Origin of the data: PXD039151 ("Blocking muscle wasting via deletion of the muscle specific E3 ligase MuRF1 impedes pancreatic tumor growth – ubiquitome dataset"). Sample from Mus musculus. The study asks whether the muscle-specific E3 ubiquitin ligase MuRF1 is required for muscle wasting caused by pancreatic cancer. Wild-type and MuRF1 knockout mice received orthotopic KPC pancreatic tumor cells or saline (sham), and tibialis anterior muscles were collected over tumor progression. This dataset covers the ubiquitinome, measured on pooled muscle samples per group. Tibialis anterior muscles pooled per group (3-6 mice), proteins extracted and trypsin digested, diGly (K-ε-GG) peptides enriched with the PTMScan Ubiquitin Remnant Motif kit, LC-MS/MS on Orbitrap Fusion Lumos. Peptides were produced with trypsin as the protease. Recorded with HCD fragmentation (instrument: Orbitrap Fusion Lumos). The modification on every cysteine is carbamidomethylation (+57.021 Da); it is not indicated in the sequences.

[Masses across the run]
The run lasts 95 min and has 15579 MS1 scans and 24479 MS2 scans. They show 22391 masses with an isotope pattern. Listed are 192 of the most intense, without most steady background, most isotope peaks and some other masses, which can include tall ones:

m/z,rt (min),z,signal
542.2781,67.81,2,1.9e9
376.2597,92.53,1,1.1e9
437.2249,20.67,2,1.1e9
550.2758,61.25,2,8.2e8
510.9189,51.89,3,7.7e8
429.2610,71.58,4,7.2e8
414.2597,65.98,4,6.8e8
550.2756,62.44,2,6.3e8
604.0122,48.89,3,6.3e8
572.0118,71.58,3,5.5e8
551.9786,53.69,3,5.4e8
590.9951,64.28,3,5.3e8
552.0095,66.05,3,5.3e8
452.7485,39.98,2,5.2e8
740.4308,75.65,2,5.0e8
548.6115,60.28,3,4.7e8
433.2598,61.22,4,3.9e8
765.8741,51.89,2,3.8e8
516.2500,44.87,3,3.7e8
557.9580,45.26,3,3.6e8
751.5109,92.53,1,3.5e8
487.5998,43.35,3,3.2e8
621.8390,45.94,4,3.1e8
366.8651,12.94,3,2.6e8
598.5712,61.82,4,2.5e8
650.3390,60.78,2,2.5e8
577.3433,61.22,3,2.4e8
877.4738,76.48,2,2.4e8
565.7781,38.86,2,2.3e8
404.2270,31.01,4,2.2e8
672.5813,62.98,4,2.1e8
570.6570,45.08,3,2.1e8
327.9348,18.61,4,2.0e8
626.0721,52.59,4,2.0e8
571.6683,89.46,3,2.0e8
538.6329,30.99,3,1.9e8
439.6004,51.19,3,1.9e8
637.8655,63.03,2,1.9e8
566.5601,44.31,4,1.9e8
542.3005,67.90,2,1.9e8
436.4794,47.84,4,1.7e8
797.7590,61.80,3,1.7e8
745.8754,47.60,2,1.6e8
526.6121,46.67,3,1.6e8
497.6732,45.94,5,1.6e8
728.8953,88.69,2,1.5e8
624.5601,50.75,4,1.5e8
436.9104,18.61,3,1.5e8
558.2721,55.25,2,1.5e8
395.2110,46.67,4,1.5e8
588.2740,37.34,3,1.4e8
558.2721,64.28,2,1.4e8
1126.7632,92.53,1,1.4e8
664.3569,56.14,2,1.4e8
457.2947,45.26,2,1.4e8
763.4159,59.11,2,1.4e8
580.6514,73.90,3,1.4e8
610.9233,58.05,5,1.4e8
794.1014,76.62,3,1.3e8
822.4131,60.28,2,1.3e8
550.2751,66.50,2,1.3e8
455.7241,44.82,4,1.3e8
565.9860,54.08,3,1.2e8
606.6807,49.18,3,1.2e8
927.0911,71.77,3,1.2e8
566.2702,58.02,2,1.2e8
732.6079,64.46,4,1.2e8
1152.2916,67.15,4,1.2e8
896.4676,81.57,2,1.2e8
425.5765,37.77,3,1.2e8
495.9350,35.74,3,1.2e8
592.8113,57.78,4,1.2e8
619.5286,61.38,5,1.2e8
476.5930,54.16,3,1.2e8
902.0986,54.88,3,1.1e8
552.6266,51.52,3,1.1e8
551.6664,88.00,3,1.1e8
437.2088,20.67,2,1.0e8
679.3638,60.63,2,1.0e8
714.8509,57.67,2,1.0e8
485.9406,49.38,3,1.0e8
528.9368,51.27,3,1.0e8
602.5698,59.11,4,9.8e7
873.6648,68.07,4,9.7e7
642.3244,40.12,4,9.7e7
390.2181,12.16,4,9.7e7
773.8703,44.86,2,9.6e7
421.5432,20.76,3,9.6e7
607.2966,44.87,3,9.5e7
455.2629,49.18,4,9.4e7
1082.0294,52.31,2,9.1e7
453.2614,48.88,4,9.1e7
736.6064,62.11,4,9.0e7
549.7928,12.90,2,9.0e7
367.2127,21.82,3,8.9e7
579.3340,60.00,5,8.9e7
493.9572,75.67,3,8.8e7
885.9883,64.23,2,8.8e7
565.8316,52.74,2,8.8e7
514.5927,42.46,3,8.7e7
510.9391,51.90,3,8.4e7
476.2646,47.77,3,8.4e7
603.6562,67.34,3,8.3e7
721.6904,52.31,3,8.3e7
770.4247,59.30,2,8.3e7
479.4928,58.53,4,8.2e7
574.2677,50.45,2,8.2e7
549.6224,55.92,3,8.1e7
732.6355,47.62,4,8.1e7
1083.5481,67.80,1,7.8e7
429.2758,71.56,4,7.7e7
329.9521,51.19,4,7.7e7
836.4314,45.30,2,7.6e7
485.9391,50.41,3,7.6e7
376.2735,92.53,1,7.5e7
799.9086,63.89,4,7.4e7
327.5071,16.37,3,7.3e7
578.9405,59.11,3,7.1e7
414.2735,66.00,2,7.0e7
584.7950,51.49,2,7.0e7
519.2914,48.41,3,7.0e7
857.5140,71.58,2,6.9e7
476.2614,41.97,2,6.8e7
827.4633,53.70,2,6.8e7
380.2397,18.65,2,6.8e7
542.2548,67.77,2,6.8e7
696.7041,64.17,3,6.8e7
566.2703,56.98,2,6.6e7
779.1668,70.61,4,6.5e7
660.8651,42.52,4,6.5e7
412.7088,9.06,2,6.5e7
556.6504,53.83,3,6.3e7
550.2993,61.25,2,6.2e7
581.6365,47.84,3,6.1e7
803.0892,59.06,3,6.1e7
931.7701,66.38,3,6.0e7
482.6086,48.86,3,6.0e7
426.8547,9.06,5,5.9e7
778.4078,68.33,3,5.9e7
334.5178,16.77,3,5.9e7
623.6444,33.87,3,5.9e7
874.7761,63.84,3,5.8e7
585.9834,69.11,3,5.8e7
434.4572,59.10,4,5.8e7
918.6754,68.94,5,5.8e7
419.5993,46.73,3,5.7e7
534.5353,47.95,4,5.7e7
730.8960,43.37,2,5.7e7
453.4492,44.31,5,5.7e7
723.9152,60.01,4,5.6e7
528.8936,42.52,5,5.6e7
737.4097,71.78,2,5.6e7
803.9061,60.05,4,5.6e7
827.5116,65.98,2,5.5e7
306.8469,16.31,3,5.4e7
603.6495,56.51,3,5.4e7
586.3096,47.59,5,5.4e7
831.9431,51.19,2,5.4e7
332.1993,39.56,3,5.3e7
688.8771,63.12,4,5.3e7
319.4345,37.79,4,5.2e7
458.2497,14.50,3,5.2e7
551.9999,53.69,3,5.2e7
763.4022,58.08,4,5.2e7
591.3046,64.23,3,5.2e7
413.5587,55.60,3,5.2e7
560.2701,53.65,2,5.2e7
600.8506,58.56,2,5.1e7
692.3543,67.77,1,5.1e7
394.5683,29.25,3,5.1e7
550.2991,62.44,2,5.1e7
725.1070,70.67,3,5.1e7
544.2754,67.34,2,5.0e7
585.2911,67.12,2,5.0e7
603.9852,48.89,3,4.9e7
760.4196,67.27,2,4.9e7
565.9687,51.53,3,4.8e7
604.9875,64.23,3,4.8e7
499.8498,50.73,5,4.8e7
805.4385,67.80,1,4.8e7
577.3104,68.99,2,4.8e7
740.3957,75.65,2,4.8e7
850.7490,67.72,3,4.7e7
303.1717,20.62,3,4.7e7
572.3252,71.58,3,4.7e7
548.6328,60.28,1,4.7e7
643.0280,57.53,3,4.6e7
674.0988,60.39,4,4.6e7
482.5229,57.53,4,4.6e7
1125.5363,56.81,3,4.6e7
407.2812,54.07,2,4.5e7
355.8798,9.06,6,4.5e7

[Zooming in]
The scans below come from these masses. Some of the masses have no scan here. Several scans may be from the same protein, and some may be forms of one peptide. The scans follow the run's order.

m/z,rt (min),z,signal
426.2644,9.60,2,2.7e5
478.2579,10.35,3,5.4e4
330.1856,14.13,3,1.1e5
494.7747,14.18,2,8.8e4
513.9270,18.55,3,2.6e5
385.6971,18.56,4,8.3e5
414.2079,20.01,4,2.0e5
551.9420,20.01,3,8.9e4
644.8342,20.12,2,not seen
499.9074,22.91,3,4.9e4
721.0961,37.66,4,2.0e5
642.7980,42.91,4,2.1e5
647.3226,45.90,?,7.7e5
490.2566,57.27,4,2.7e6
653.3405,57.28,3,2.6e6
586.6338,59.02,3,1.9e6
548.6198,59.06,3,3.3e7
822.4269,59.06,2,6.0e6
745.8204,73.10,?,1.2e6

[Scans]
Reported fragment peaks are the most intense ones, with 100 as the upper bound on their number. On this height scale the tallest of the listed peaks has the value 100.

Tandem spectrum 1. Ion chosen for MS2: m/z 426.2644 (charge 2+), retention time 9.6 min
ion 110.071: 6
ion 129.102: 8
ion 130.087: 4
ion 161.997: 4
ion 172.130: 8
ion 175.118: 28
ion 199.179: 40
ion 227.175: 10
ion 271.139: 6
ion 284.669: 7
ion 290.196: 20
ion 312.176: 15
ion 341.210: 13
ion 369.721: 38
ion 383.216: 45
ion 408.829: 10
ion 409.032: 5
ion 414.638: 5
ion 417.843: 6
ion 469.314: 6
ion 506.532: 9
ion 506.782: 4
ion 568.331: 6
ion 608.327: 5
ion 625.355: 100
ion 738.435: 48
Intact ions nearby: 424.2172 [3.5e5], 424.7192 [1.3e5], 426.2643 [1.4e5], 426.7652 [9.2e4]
Labelled peaks:
m/z 110.071: imm. H
m/z 175.118: y1
m/z 199.179: a2
m/z 227.175: b2
m/z 369.721: y6 2+
m/z 608.327: y5-NH3
m/z 625.355: y5
m/z 738.435: y6
Rank 1: LLHKANR
Confidence: medium, 75%
Other candidates: nothing close
Protein: DNA-directed RNA polymerase subunit (Polr3a, B2RXC6), if the peptide is right

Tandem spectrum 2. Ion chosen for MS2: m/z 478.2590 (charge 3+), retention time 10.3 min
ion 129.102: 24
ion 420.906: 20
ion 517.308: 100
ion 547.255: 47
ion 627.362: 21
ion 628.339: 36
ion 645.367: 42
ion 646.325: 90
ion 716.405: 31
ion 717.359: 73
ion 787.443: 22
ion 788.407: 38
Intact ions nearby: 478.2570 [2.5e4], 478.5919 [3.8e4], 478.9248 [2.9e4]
Labelled peaks:
m/z 129.102: y1-H2O
m/z 517.308: y4
m/z 547.255: b5
m/z 628.339: y5-NH3
m/z 645.367: y5
m/z 646.325: b6
m/z 716.405: y6
m/z 717.359: b7
m/z 787.443: y7
Rank 1: KAM(+15.99)EAVAAQGK(+114.04)AK
Confidence: fairly high, 90%
Other candidates: nothing close
Protein: Phosphoglycerate mutase 2 (Pgam2, O70250)

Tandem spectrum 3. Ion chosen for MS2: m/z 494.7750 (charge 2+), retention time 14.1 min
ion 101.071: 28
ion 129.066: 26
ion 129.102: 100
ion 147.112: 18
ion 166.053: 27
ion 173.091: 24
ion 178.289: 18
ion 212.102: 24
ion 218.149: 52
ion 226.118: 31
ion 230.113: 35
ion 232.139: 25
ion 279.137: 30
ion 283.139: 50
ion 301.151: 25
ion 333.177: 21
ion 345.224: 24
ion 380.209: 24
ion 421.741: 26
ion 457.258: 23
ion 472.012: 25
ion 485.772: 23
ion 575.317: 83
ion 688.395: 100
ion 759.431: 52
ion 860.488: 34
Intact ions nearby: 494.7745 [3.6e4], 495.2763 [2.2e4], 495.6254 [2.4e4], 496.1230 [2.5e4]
Labelled peaks:
m/z 101.071: a2
m/z 129.066: b2
m/z 129.102: y1-H2O
m/z 147.112: y1
m/z 173.091: internal AT
m/z 212.102: b3-H2O
m/z 218.149: y2
m/z 230.113: b3
m/z 283.139: b4-H2O
m/z 301.151: b4
m/z 333.177: y3
m/z 421.741: y7-H2O 2+
m/z 457.258: y8-H2O 2+
m/z 485.772: parent-H2O 2+
m/z 575.317: y4
m/z 688.395: y5
m/z 759.431: y6
m/z 860.488: y7
Rank 1: GATAIK(+114.04)DAK
Confidence: high, 99%
Other candidates: nothing close
Protein: Phosphoglycerate mutase 2 (Pgam2, O70250)

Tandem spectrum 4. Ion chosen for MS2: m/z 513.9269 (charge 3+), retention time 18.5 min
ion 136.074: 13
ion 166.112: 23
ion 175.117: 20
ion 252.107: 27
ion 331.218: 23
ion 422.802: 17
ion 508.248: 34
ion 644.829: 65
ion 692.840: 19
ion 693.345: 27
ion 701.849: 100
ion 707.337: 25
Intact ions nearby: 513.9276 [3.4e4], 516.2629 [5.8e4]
Labelled peaks:
m/z 136.074: imm. Y
m/z 166.112: y2 2+
m/z 175.117: y1
m/z 252.107: b2
m/z 331.218: y2
m/z 508.248: parent-NH3 3+
m/z 644.829: y10 2+
m/z 692.840: y11-H2O 2+
m/z 693.345: y11-H2O 2+ isotope
m/z 701.849: y11 2+
Rank 1: HNYYTSISKDRR
Confidence: fairly high, 90%
Other candidates: nothing close
Protein: Phosphoglycerate mutase 2 (Pgam2, O70250)

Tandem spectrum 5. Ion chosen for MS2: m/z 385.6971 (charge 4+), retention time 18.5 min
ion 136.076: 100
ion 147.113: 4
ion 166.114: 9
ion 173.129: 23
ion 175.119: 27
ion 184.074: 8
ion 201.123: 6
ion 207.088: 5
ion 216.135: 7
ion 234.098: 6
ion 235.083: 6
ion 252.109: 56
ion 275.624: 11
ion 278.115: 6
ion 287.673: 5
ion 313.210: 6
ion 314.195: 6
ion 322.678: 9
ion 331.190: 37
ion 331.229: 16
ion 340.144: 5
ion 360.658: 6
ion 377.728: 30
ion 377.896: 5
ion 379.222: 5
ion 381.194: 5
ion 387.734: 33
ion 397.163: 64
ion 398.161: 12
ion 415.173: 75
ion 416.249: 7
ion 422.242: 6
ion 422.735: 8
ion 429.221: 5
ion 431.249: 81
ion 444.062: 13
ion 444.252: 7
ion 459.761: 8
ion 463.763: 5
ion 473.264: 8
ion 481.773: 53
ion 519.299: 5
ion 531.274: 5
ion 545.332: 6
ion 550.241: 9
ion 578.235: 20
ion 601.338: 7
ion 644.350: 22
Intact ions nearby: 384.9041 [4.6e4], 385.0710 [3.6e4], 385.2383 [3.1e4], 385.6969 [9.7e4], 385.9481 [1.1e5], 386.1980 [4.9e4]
The same neutral mass as scan 4, at another charge and at about the same time. Recurring here: scan 4's b2, y1 and y2 2+.
Labelled peaks:
m/z 136.076: imm. Y
m/z 166.114: y2 2+
m/z 173.129: internal SI-CO
m/z 175.119: y1
m/z 201.123: internal SI
m/z 216.135: internal SK
m/z 234.098: b2-H2O
m/z 235.083: b2-NH3
m/z 252.109: b2
m/z 278.115: internal NY
m/z 287.673: y4 2+
m/z 313.210: y2-H2O
m/z 314.195: y2-NH3
m/z 322.678: y5-NH3 2+
m/z 331.190: y5 2+
m/z 340.144: b5 2+
m/z 379.222: y6-NH3 2+
m/z 381.194: parent-H2O 4+
m/z 387.734: y6 2+
m/z 397.163: b3-H2O
m/z 415.173: b3
m/z 416.249: internal SISK
m/z 422.242: y7-H2O 2+
m/z 422.735: y7-NH3 2+
m/z 429.221: y3-NH3
m/z 431.249: y7 2+
m/z 473.264: y8-NH3 2+
m/z 481.773: y8 2+
m/z 550.241: a4
m/z 578.235: b4
m/z 644.350: y5-NH3
Rank 1: HNYYTSISKDRR
Confidence: high, 99%
Other candidates: nothing close
Protein: Phosphoglycerate mutase 2 (Pgam2, O70250)

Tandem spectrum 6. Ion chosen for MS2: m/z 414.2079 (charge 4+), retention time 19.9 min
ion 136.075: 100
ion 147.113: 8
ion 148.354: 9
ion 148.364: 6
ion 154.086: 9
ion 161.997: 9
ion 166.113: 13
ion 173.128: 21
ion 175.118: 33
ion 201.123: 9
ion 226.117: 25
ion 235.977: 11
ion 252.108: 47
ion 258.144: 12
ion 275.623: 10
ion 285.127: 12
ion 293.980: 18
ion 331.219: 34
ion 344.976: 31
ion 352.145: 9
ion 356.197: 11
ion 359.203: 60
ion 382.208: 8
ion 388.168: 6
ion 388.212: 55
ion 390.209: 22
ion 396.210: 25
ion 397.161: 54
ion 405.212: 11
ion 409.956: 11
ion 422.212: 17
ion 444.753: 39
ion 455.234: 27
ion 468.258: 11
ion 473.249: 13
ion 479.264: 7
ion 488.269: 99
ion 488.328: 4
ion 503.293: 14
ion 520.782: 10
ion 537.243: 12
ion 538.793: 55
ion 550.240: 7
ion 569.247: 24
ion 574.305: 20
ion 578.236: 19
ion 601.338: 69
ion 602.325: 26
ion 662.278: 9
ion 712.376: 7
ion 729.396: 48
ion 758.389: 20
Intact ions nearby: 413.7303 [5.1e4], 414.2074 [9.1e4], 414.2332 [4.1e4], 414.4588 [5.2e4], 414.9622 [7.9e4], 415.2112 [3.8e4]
Compared with scan 5, this peptide measures about 114.04 Da heavier. The peaks in common include that scan's b2, b4, y1 and y2 2+. Shifted by that mass, divided by the ion's charge: scan 5's y5 2+ to 388.212, y6 2+ to 444.753, y7 2+ to 488.269, y8 2+ to 538.793.
Labelled peaks:
m/z 136.075: imm. Y
m/z 166.113: y2 2+
m/z 173.128: internal SI-CO
m/z 175.118: y1
m/z 201.123: internal SI
m/z 252.108: b2
m/z 331.219: y2
m/z 388.212: y5 2+
m/z 397.161: b3-H2O
m/z 444.753: y6 2+
m/z 479.264: y7-H2O 2+
m/z 488.269: y7 2+
m/z 538.793: y8 2+
m/z 550.240: a4
m/z 578.236: b4
m/z 758.389: y5-NH3
Rank 1: HNYYTSISK(+114.04)DRR
Confidence: high, 99%
Other candidates: nothing close
Protein: Phosphoglycerate mutase 2 (Pgam2, O70250)

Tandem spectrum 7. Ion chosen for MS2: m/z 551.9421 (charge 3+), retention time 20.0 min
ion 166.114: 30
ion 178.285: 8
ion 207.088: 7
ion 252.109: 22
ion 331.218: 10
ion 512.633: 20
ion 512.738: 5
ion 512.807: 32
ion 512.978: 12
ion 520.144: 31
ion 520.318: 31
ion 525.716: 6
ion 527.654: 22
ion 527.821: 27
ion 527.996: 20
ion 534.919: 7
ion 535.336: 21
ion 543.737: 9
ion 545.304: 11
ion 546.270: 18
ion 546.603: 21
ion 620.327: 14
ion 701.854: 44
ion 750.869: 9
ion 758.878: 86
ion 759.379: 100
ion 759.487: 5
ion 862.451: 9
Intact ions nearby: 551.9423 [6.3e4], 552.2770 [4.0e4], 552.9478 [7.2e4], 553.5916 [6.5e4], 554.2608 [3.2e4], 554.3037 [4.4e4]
Same neutral mass as scan 6, in a different charge state and at about the same time. Shared peaks include that scan's b2, y2 and y2 2+.
Labelled peaks:
m/z 166.114: y2 2+
m/z 252.109: b2
m/z 331.218: y2
m/z 546.270: parent-NH3 3+
m/z 546.603: parent-NH3 3+ isotope
m/z 620.327: y9 2+
m/z 701.854: y10 2+
m/z 758.878: y11 2+
m/z 759.379: y11 2+ isotope
Rank 1: HNYYTSISK(+114.04)DRR
Confidence: fairly high, 90%
Other candidates: nothing close
Protein: Phosphoglycerate mutase 2 (Pgam2, O70250)

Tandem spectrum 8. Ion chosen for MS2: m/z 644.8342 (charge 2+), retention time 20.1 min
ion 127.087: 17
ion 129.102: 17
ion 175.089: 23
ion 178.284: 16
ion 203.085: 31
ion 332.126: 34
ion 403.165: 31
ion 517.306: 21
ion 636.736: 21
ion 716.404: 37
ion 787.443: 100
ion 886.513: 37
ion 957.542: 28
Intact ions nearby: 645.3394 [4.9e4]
Against scan 2, this peptide measures about 144.10 Da lighter. Recurring here: scan 2's y4, y6 and y7.
Labelled peaks:
m/z 129.102: y1-H2O
m/z 175.089: a2
m/z 203.085: b2
m/z 332.126: b3
m/z 403.165: b4
m/z 517.306: y4
m/z 716.404: y6
m/z 787.443: y7
m/z 886.513: y8
m/z 957.542: y9
Rank 1: AMEAVAAQGK(+114.04)AK
Confidence: fairly high, 85%
Other candidates: nothing close
Protein: Phosphoglycerate mutase 2 (Pgam2, O70250)

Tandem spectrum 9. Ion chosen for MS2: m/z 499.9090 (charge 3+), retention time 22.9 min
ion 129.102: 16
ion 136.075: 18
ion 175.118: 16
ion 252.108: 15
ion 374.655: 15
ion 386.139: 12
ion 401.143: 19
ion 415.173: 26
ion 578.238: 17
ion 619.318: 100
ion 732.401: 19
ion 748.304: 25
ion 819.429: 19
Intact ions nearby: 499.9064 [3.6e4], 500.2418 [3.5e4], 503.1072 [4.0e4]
Against scan 6, this peptide measures about 156.10 Da lighter. Shared peaks include that scan's b2, b4 and y1.
Labelled peaks:
m/z 136.075: imm. Y
m/z 175.118: y1
m/z 252.108: b2
m/z 374.655: b6-H2O 2+
m/z 415.173: b3
m/z 578.238: b4
m/z 619.318: y4
m/z 732.401: y5
m/z 748.304: b6-H2O
m/z 819.429: y6
Rank 1: HNYYTSISK(+114.04)DR
Confidence: high, 99%
Other candidates: nothing close
Protein: Phosphoglycerate mutase 2 (Pgam2, O70250)

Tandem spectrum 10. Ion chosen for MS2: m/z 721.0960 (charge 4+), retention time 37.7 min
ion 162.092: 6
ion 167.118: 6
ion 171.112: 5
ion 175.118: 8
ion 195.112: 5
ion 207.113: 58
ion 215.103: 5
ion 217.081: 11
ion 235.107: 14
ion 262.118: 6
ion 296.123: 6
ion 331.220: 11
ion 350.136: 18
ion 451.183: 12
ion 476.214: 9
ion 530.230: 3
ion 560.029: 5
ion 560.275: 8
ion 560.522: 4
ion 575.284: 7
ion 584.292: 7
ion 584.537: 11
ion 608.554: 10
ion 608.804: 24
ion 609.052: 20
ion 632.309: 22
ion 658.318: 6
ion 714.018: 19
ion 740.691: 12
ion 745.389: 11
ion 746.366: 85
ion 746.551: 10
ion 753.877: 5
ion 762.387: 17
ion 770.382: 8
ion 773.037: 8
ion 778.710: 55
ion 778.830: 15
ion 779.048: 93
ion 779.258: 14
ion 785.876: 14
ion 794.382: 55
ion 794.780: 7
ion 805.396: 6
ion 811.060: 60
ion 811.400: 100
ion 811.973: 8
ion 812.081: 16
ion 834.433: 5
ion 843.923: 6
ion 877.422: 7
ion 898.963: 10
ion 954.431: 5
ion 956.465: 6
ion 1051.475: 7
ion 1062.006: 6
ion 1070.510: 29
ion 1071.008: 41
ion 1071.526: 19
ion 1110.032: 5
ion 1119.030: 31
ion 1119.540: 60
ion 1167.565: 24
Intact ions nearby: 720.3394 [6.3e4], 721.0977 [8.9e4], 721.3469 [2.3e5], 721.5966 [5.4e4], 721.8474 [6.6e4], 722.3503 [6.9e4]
Labelled peaks:
m/z 175.118: y1
m/z 207.113: a2
m/z 235.107: b2
m/z 331.220: y2
m/z 350.136: b3
m/z 451.183: b4
m/z 530.230: b5-H2O
m/z 714.018: y17 3+
m/z 746.366: y18 3+
m/z 770.382: y12 2+
m/z 778.710: y19 3+
m/z 779.048: y19 3+ isotope
m/z 811.060: y20 3+
m/z 811.400: y20 3+ isotope
m/z 834.433: y13 2+
m/z 898.963: y14 2+
m/z 956.465: y15 2+
m/z 1062.006: y17-NH3 2+
m/z 1070.510: y17 2+
m/z 1071.008: y17 2+ isotope
m/z 1110.032: y18-H2O 2+
m/z 1119.030: y18 2+
m/z 1119.540: y18 2+ isotope
m/z 1167.565: y19 2+
Rank 1: SFDTPPPPMDEKHNYYTSISKDRR
Confidence: high, 99%
Other candidates: nothing close
Protein: Phosphoglycerate mutase 2 (Pgam2, O70250)

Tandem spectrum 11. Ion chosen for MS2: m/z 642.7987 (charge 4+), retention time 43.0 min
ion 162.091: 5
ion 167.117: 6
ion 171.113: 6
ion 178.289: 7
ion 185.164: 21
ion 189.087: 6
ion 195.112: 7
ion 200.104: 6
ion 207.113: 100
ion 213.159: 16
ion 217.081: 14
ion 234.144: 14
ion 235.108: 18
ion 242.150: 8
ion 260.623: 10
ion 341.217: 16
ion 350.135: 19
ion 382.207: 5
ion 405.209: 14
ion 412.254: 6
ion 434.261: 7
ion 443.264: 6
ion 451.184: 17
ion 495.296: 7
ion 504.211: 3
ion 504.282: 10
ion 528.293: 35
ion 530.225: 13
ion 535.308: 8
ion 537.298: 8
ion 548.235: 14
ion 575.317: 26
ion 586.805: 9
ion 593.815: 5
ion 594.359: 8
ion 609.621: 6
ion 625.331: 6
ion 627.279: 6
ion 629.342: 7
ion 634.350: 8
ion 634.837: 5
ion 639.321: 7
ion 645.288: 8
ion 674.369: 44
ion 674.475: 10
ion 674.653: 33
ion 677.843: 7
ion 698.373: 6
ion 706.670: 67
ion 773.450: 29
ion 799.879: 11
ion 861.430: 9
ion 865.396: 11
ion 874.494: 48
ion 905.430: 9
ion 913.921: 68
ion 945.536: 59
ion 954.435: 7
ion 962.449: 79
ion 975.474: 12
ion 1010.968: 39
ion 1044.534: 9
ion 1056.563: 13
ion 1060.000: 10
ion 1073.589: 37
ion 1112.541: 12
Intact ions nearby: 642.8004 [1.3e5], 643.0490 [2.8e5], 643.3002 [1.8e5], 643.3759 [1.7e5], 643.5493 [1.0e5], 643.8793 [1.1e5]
Against scan 10, the neutral mass is about 313.19 Da lighter. The peaks in common include scan 10's b2, b3 and b4. Moved by the same mass, divided by the ion's charge: scan 10's y13 2+ to 677.843 (y10 2+ here), y15 2+ to 799.879 (y12 2+ here), y17 2+ to 913.921 (y14 2+ here), y17 3+ to 609.621 (y14 3+ here), y18 2+ to 962.449 (y15 2+ here).
Labelled peaks:
m/z 167.117: internal PP-CO
m/z 189.087: internal TS
m/z 195.112: internal PP
m/z 207.113: a2
m/z 217.081: internal DT
m/z 234.144: y2
m/z 235.108: b2
m/z 350.135: b3
m/z 434.261: y4
m/z 451.184: b4
m/z 530.225: b5-H2O
m/z 535.308: y5
m/z 548.235: b5
m/z 609.621: y14 3+
m/z 627.279: b6-H2O
m/z 645.288: b6
m/z 677.843: y10 2+
m/z 698.373: y6
m/z 706.670: y17 3+
m/z 799.879: y12 2+
m/z 861.430: y7
m/z 865.396: y13 2+
m/z 913.921: y14 2+
m/z 962.449: y15 2+
m/z 975.474: y8
m/z 1010.968: y16 2+
m/z 1112.541: y9
Rank 1: SFDTPPPPMDEK(+114.04)HNYYTSISK
Confidence: high, 99%
Other candidates: nothing close
Protein: Phosphoglycerate mutase 2 (Pgam2, O70250)
Apparently also in the isolation window: VLQATVVAVGSGGK [z=2] - b2 213.159, b3 341.217, y5 405.209, b4 412.254, y7 575.317, y9 773.450, y10 874.494, y11 945.536, y12 1073.589

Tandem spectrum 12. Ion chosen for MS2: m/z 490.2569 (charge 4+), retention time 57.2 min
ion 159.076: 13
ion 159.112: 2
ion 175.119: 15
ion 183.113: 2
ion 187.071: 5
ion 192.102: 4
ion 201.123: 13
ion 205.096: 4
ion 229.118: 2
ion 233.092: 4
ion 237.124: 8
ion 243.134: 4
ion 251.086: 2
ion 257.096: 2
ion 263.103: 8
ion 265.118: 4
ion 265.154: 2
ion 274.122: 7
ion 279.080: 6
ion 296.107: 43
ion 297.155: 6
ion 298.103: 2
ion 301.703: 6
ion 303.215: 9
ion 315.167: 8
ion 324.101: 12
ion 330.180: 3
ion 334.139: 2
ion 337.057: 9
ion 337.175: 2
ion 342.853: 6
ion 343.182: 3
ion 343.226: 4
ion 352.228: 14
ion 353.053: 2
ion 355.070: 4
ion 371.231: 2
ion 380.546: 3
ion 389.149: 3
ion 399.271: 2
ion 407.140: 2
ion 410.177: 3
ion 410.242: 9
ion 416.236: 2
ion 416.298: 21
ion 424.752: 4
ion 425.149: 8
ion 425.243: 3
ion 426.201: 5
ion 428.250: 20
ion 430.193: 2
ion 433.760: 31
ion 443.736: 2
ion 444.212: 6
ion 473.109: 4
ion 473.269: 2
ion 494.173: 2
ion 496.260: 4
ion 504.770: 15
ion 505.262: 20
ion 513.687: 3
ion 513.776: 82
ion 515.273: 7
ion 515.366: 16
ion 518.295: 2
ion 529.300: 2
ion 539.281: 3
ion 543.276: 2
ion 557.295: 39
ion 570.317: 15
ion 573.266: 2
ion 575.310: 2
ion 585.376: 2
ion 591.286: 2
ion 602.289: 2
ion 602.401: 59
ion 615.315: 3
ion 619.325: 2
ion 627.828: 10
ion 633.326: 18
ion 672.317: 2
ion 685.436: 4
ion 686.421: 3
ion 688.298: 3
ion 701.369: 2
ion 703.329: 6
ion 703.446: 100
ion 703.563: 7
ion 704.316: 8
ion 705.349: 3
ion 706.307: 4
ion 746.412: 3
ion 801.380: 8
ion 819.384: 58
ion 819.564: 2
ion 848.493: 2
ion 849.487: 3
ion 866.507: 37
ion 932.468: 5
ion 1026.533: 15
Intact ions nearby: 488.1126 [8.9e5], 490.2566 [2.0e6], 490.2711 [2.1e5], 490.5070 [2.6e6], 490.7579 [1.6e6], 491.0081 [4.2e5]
Labelled peaks:
m/z 159.076: a2
m/z 175.119: y1
m/z 187.071: b2
m/z 201.123: internal DI-CO
m/z 229.118: internal DI
m/z 237.124: internal YT-CO
m/z 243.134: internal IE
m/z 263.103: internal FD
m/z 265.118: internal YT
m/z 274.122: internal IC
m/z 296.107: internal CY-CO
m/z 297.155: b3-H2O
m/z 301.703: y5 2+
m/z 303.215: y2
m/z 315.167: b3
m/z 324.101: internal CY
m/z 342.853: y8 3+
m/z 343.226: y6-H2O 2+
m/z 352.228: y6 2+
m/z 371.231: internal KIE
m/z 380.546: y9 3+
m/z 389.149: internal DIC
m/z 399.271: y3-NH3
m/z 407.140: internal CYT-H2O
m/z 410.242: b4-H2O
m/z 416.298: y3
m/z 424.752: y7-H2O 2+
m/z 425.149: internal CYT
m/z 425.243: y7-NH3 2+
m/z 428.250: b4
m/z 433.760: y7 2+
m/z 504.770: y8-H2O 2+
m/z 505.262: y8-NH3 2+
m/z 513.776: y8 2+
m/z 515.366: y4
m/z 518.295: internal KIEF
m/z 529.300: a5
m/z 539.281: b5-H2O
m/z 557.295: b5
m/z 570.317: y9 2+
m/z 585.376: y5-NH3
m/z 602.401: y5
m/z 619.325: y10-NH3 2+
m/z 627.828: y10 2+
m/z 685.436: y6-H2O
m/z 686.421: y6-NH3
m/z 701.369: y11 2+
m/z 703.446: y6
m/z 801.380: b7-H2O
m/z 819.384: b7
m/z 848.493: y7-H2O
m/z 849.487: y7-NH3
m/z 866.507: y7
m/z 932.468: b8
m/z 1026.533: y8
Rank 1: DAKIEFDICYTSVLKR
Confidence: high, 99%
Other candidates: nothing close
Protein: Phosphoglycerate mutase 2 (Pgam2, O70250)

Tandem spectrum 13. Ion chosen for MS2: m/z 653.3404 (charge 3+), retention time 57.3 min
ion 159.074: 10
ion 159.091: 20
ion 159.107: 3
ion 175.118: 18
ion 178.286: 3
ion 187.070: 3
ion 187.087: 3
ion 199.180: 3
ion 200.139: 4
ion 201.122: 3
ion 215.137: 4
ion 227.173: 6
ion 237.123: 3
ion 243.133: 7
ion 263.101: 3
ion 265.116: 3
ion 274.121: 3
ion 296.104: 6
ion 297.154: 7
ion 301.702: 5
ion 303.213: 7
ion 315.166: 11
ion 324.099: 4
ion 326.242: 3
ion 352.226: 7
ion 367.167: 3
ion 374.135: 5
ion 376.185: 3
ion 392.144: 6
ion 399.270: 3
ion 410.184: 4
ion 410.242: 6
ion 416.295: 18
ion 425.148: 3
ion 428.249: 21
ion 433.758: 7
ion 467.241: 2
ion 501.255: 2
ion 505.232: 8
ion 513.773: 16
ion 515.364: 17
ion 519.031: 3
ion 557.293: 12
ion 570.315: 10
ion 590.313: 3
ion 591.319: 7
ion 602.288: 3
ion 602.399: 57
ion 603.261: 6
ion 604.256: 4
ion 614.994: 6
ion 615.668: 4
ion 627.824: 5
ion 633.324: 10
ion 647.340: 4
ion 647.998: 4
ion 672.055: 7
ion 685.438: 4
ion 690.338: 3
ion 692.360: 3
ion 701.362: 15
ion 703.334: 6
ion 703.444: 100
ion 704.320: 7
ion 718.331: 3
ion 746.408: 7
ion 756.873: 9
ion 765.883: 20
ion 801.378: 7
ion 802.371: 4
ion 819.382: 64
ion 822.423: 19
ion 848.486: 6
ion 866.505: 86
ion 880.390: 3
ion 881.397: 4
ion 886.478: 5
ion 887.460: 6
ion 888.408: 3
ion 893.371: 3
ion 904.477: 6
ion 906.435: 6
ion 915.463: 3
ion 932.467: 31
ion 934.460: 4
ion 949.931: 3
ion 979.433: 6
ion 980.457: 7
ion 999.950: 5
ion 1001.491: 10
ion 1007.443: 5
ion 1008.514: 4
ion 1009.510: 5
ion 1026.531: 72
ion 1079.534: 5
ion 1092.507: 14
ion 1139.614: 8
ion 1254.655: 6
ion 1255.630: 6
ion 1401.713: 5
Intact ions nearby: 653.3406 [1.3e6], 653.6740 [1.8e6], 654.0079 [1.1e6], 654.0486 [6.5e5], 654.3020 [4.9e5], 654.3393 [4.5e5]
Same neutral mass as scan 12, at another charge and at about the same time. The peaks in common include that scan's y6 2+, y7, y7 2+, y8, y8 2+, y9 2+, y10 2+ and y11 2+.
Labelled peaks:
m/z 159.074: a2
m/z 175.118: y1
m/z 187.070: b2
m/z 200.139: y3-NH3 2+
m/z 215.137: internal IE-CO
m/z 237.123: internal YT-CO
m/z 243.133: internal IE
m/z 263.101: internal FD
m/z 265.116: internal YT
m/z 274.121: internal IC
m/z 296.104: internal CY-CO
m/z 297.154: b3-H2O
m/z 301.702: y5 2+
m/z 303.213: y2
m/z 315.166: b3
m/z 324.099: internal CY
m/z 352.226: y6 2+
m/z 374.135: internal EFD-H2O
m/z 376.185: internal FDI
m/z 392.144: internal EFD
m/z 399.270: y3-NH3
m/z 410.242: b4-H2O
m/z 416.295: y3
m/z 425.148: internal CYT
m/z 428.249: b4
m/z 433.758: y7 2+
m/z 513.773: y8 2+
m/z 515.364: y4
m/z 557.293: b5
m/z 570.315: y9 2+
m/z 591.319: y14 3+
m/z 602.399: y5
m/z 614.994: y15 3+
m/z 627.824: y10 2+
m/z 647.340: parent-H2O 3+
m/z 685.438: y6-H2O
m/z 692.360: y11-H2O 2+
m/z 701.362: y11 2+
m/z 703.444: y6
m/z 756.873: y12-H2O 2+
m/z 765.883: y12 2+
m/z 801.378: b7-H2O
m/z 802.371: b7-NH3
m/z 819.382: b7
m/z 822.423: y13 2+
m/z 848.486: y7-H2O
m/z 866.505: y7
m/z 886.478: y14 2+
m/z 904.477: a8
m/z 932.467: b8
m/z 1008.514: y8-H2O
m/z 1009.510: y8-NH3
m/z 1026.531: y8
m/z 1092.507: b9
m/z 1139.614: y9
m/z 1254.655: y10
m/z 1401.713: y11
Rank 1: DAKIEFDICYTSVLKR
Confidence: high, 99%
Other candidates: nothing close
Protein: Phosphoglycerate mutase 2 (Pgam2, O70250)

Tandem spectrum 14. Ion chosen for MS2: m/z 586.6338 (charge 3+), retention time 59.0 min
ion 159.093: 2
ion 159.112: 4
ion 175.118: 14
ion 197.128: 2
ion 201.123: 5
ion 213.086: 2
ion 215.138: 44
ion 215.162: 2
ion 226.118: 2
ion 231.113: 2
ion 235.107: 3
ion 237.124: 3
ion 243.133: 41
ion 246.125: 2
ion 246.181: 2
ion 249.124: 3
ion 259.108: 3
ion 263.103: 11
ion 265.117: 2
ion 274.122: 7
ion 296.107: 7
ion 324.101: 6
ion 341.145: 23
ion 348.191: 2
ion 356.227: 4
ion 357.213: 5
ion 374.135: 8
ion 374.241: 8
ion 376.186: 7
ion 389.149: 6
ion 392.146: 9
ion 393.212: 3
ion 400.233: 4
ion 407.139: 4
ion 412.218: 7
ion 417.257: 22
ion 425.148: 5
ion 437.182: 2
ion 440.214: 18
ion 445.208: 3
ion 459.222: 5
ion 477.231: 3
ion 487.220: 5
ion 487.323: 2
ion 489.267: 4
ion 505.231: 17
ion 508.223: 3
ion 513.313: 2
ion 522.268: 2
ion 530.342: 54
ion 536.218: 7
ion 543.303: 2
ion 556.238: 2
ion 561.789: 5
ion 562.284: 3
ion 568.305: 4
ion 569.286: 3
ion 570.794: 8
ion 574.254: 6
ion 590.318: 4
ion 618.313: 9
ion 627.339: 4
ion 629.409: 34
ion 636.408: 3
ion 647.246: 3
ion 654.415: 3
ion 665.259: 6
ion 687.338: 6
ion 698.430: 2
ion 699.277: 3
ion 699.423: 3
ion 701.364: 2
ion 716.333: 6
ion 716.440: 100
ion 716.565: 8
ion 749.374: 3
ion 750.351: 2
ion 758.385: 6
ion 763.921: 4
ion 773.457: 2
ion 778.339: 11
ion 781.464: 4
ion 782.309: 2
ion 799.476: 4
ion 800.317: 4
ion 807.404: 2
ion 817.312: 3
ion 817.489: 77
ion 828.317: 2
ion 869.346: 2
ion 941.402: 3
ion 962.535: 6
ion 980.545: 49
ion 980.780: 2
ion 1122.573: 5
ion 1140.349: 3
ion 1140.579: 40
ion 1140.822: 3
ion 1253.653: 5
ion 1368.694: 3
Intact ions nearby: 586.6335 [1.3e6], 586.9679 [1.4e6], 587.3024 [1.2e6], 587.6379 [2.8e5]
Labelled peaks:
m/z 175.118: y1
m/z 215.138: a2
m/z 235.107: internal FD-CO
m/z 237.124: internal YT-CO
m/z 243.133: b2
m/z 246.125: internal IC-CO
m/z 263.103: internal FD
m/z 265.117: internal YT
m/z 274.122: internal IC
m/z 296.107: internal CY-CO
m/z 324.101: internal CY
m/z 356.227: internal LK(+114.04)
m/z 374.135: internal EFD-H2O
m/z 376.186: internal FDI
m/z 389.149: internal DIC
m/z 392.146: internal EFD
m/z 400.233: y2-NH3
m/z 407.139: internal CYT-H2O
m/z 417.257: y2
m/z 425.148: internal CYT
m/z 437.182: internal ICY
m/z 477.231: a4
m/z 487.220: b4-H2O
m/z 505.231: b4
m/z 513.313: y3-NH3
m/z 530.342: y3
m/z 536.218: internal FDIC
m/z 561.789: y8-H2O 2+
m/z 562.284: y8-NH3 2+
m/z 570.794: y8 2+
m/z 590.318: a5
m/z 618.313: b5
m/z 627.339: y9 2+
m/z 629.409: y4
m/z 698.430: y5-H2O
m/z 699.423: y5-NH3
m/z 716.440: y5
m/z 749.374: y11-H2O 2+
m/z 750.351: a6
m/z 758.385: y11 2+
m/z 778.339: b6
m/z 799.476: y6-H2O
m/z 817.489: y6
m/z 941.402: b7
m/z 962.535: y7-H2O
m/z 980.545: y7
m/z 1122.573: y8-H2O
m/z 1140.579: y8
m/z 1253.653: y9
m/z 1368.694: y10
Rank 1: IEFDICYTSVLK(+114.04)R
Confidence: high, 99%
Other candidates: nothing close
Protein: Phosphoglycerate mutase 2 (Pgam2, O70250)

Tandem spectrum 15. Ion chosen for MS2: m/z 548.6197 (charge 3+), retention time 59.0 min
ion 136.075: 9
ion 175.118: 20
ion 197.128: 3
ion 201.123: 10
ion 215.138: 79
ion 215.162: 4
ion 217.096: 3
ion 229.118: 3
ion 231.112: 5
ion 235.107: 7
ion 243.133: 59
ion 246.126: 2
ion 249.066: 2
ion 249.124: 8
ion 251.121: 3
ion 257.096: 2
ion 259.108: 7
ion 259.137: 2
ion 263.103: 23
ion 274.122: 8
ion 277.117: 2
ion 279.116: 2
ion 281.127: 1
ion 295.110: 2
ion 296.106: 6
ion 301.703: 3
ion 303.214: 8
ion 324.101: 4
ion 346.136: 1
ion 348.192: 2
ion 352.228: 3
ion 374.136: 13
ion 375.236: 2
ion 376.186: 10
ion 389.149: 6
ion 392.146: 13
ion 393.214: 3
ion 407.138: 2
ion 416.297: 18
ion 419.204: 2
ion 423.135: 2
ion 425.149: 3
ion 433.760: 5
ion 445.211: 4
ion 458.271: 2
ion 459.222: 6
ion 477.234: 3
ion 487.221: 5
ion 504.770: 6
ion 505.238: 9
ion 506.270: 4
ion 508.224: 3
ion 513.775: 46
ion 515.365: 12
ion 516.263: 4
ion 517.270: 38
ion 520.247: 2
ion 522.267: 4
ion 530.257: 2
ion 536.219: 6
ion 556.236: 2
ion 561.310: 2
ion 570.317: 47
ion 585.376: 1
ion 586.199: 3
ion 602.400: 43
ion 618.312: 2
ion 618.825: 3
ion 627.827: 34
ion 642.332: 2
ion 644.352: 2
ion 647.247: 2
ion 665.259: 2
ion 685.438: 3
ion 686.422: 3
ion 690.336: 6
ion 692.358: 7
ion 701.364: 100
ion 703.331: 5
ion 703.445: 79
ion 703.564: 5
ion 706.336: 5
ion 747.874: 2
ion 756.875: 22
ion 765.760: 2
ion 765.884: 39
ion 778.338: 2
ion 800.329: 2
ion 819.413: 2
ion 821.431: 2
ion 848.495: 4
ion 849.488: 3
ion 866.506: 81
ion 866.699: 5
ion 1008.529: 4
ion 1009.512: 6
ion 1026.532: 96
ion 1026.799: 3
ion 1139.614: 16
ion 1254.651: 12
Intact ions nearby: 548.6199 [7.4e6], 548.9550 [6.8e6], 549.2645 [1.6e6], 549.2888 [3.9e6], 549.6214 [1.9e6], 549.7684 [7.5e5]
Against scan 14, this peptide measures about 114.04 Da lighter. The peaks in common include scan 14's b2, b4, b5, b6 and y1. Shifted by that mass: scan 14's y2 to 303.214, y3 to 416.297, y4 to 515.365, y5 to 602.400, y6 to 703.445.
Labelled peaks:
m/z 136.075: imm. Y
m/z 175.118: y1
m/z 201.123: internal DI-CO
m/z 215.138: a2
m/z 229.118: internal DI
m/z 235.107: internal FD-CO
m/z 243.133: b2
m/z 246.126: internal IC-CO
m/z 249.124: internal EF-CO
m/z 259.108: internal EF-H2O
m/z 263.103: internal FD
m/z 274.122: internal IC
m/z 277.117: internal EF
m/z 296.106: internal CY-CO
m/z 301.703: y5 2+
m/z 303.214: y2
m/z 324.101: internal CY
m/z 352.228: y6 2+
m/z 374.136: internal EFD-H2O
m/z 376.186: internal FDI
m/z 389.149: internal DIC
m/z 392.146: internal EFD
m/z 407.138: internal CYT-H2O
m/z 416.297: y3
m/z 425.149: internal CYT
m/z 433.760: y7 2+
m/z 477.234: a4
m/z 487.221: b4-H2O
m/z 504.770: y8-H2O 2+
m/z 505.238: b4
m/z 513.775: y8 2+
m/z 515.365: y4
m/z 536.219: internal FDIC
m/z 561.310: y9-H2O 2+
m/z 570.317: y9 2+
m/z 585.376: y5-NH3
m/z 602.400: y5
m/z 618.312: b5
m/z 618.825: y10-H2O 2+
m/z 627.827: y10 2+
m/z 685.438: y6-H2O
m/z 686.422: y6-NH3
m/z 692.358: y11-H2O 2+
m/z 701.364: y11 2+
m/z 703.445: y6
m/z 756.875: y12-H2O 2+
m/z 765.884: y12 2+
m/z 778.338: b6
m/z 848.495: y7-H2O
m/z 849.488: y7-NH3
m/z 866.506: y7
m/z 1008.529: y8-H2O
m/z 1009.512: y8-NH3
m/z 1026.532: y8
m/z 1139.614: y9
m/z 1254.651: y10
Rank 1: IEFDICYTSVLKR
Confidence: high, 99%
Other candidates: nothing close
Protein: Phosphoglycerate mutase 2 (Pgam2, O70250)

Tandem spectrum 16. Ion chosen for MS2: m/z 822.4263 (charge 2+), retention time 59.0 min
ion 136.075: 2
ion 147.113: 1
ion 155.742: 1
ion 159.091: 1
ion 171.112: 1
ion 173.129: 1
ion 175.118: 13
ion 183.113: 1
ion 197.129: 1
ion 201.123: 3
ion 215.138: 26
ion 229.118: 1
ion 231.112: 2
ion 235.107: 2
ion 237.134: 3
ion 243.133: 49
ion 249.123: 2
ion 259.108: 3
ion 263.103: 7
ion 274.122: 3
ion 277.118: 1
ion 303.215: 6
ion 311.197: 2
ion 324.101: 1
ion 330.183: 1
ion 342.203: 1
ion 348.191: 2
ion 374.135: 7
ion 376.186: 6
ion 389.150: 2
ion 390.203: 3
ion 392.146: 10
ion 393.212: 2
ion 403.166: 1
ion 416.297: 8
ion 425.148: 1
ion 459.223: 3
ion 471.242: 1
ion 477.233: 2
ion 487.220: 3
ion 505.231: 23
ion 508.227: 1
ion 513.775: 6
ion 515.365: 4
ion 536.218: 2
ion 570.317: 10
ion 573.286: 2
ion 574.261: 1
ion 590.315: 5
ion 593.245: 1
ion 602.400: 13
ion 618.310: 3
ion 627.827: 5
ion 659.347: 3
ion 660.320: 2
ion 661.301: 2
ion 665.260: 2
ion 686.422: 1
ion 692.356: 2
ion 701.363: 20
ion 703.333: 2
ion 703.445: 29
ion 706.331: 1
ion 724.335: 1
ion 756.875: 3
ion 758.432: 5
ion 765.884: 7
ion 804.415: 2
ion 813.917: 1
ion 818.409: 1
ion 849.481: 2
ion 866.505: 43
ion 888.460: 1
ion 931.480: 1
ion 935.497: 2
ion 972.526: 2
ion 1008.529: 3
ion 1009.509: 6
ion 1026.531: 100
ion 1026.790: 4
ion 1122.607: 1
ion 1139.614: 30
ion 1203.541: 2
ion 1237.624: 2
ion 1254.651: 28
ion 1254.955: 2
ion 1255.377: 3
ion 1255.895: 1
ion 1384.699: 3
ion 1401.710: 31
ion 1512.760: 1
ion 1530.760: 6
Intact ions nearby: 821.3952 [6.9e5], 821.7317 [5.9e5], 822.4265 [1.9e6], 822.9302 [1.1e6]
Same neutral mass as scan 15, at another charge and at about the same time. Recurring here: scan 15's y8, y8 2+, y9, y9 2+, y10, y10 2+, y11 2+ and y12 2+.
Labelled peaks:
m/z 136.075: imm. Y
m/z 175.118: y1
m/z 201.123: internal DI-CO
m/z 215.138: a2
m/z 229.118: internal DI
m/z 235.107: internal FD-CO
m/z 243.133: b2
m/z 249.123: internal EF-CO
m/z 259.108: internal EF-H2O
m/z 263.103: internal FD
m/z 274.122: internal IC
m/z 277.118: internal EF
m/z 303.215: y2
m/z 324.101: internal CY
m/z 374.135: internal EFD-H2O
m/z 376.186: internal FDI
m/z 389.150: internal DIC
m/z 390.203: b3
m/z 392.146: internal EFD
m/z 416.297: y3
m/z 425.148: internal CYT
m/z 477.233: a4
m/z 487.220: b4-H2O
m/z 505.231: b4
m/z 513.775: y8 2+
m/z 515.365: y4
m/z 536.218: internal FDIC
m/z 570.317: y9 2+
m/z 590.315: a5
m/z 602.400: y5
m/z 618.310: b5
m/z 627.827: y10 2+
m/z 686.422: y6-NH3
m/z 692.356: y11-H2O 2+
m/z 701.363: y11 2+
m/z 703.445: y6
m/z 756.875: y12-H2O 2+
m/z 765.884: y12 2+
m/z 813.917: parent-NH3 2+
m/z 849.481: y7-NH3
m/z 866.505: y7
m/z 1008.529: y8-H2O
m/z 1009.509: y8-NH3
m/z 1026.531: y8
m/z 1122.607: y9-NH3
m/z 1139.614: y9
m/z 1237.624: y10-NH3
m/z 1254.651: y10
m/z 1384.699: y11-NH3
m/z 1401.710: y11
m/z 1512.760: y12-H2O
m/z 1530.760: y12
Rank 1: IEFDICYTSVLKR
Confidence: high, 99%
Other candidates: nothing close
Protein: Phosphoglycerate mutase 2 (Pgam2, O70250)

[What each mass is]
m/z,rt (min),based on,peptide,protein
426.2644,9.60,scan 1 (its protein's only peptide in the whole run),LLHKANR (uncertain),"Polr3a, if the peptide is right (rests on one peptide)"
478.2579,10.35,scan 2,KAM(+15.99)EAVAAQGK(+114.04)AK,Pgam2
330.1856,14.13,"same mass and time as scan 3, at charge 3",GATAIK(+114.04)DAK,Pgam2
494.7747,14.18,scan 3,GATAIK(+114.04)DAK,Pgam2
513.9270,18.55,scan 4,HNYYTSISKDRR,Pgam2
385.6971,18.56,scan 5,HNYYTSISKDRR,Pgam2
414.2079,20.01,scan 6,HNYYTSISK(+114.04)DRR,Pgam2
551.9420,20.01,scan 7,HNYYTSISK(+114.04)DRR,Pgam2
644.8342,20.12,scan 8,AMEAVAAQGK(+114.04)AK,Pgam2
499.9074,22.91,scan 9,HNYYTSISK(+114.04)DR,Pgam2
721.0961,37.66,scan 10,SFDTPPPPMDEKHNYYTSISKDRR,Pgam2
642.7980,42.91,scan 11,SFDTPPPPMDEK(+114.04)HNYYTSISK,Pgam2
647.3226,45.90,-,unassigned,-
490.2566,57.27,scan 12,DAKIEFDICYTSVLKR,Pgam2
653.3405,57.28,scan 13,DAKIEFDICYTSVLKR,Pgam2
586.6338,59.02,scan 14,IEFDICYTSVLK(+114.04)R,Pgam2
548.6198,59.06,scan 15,IEFDICYTSVLKR,Pgam2
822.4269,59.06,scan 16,IEFDICYTSVLKR,Pgam2
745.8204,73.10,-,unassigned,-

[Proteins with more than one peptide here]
- Scans 2, 3, 4, 5, 6, 7, 8, 9, 10, 11, 12, 13, 14, 15 and 16: 9 peptides of Phosphoglycerate mutase 2 (Pgam2, O70250). These scans cover residues 41-62, 118-141 and 241-253 of its 253 residues.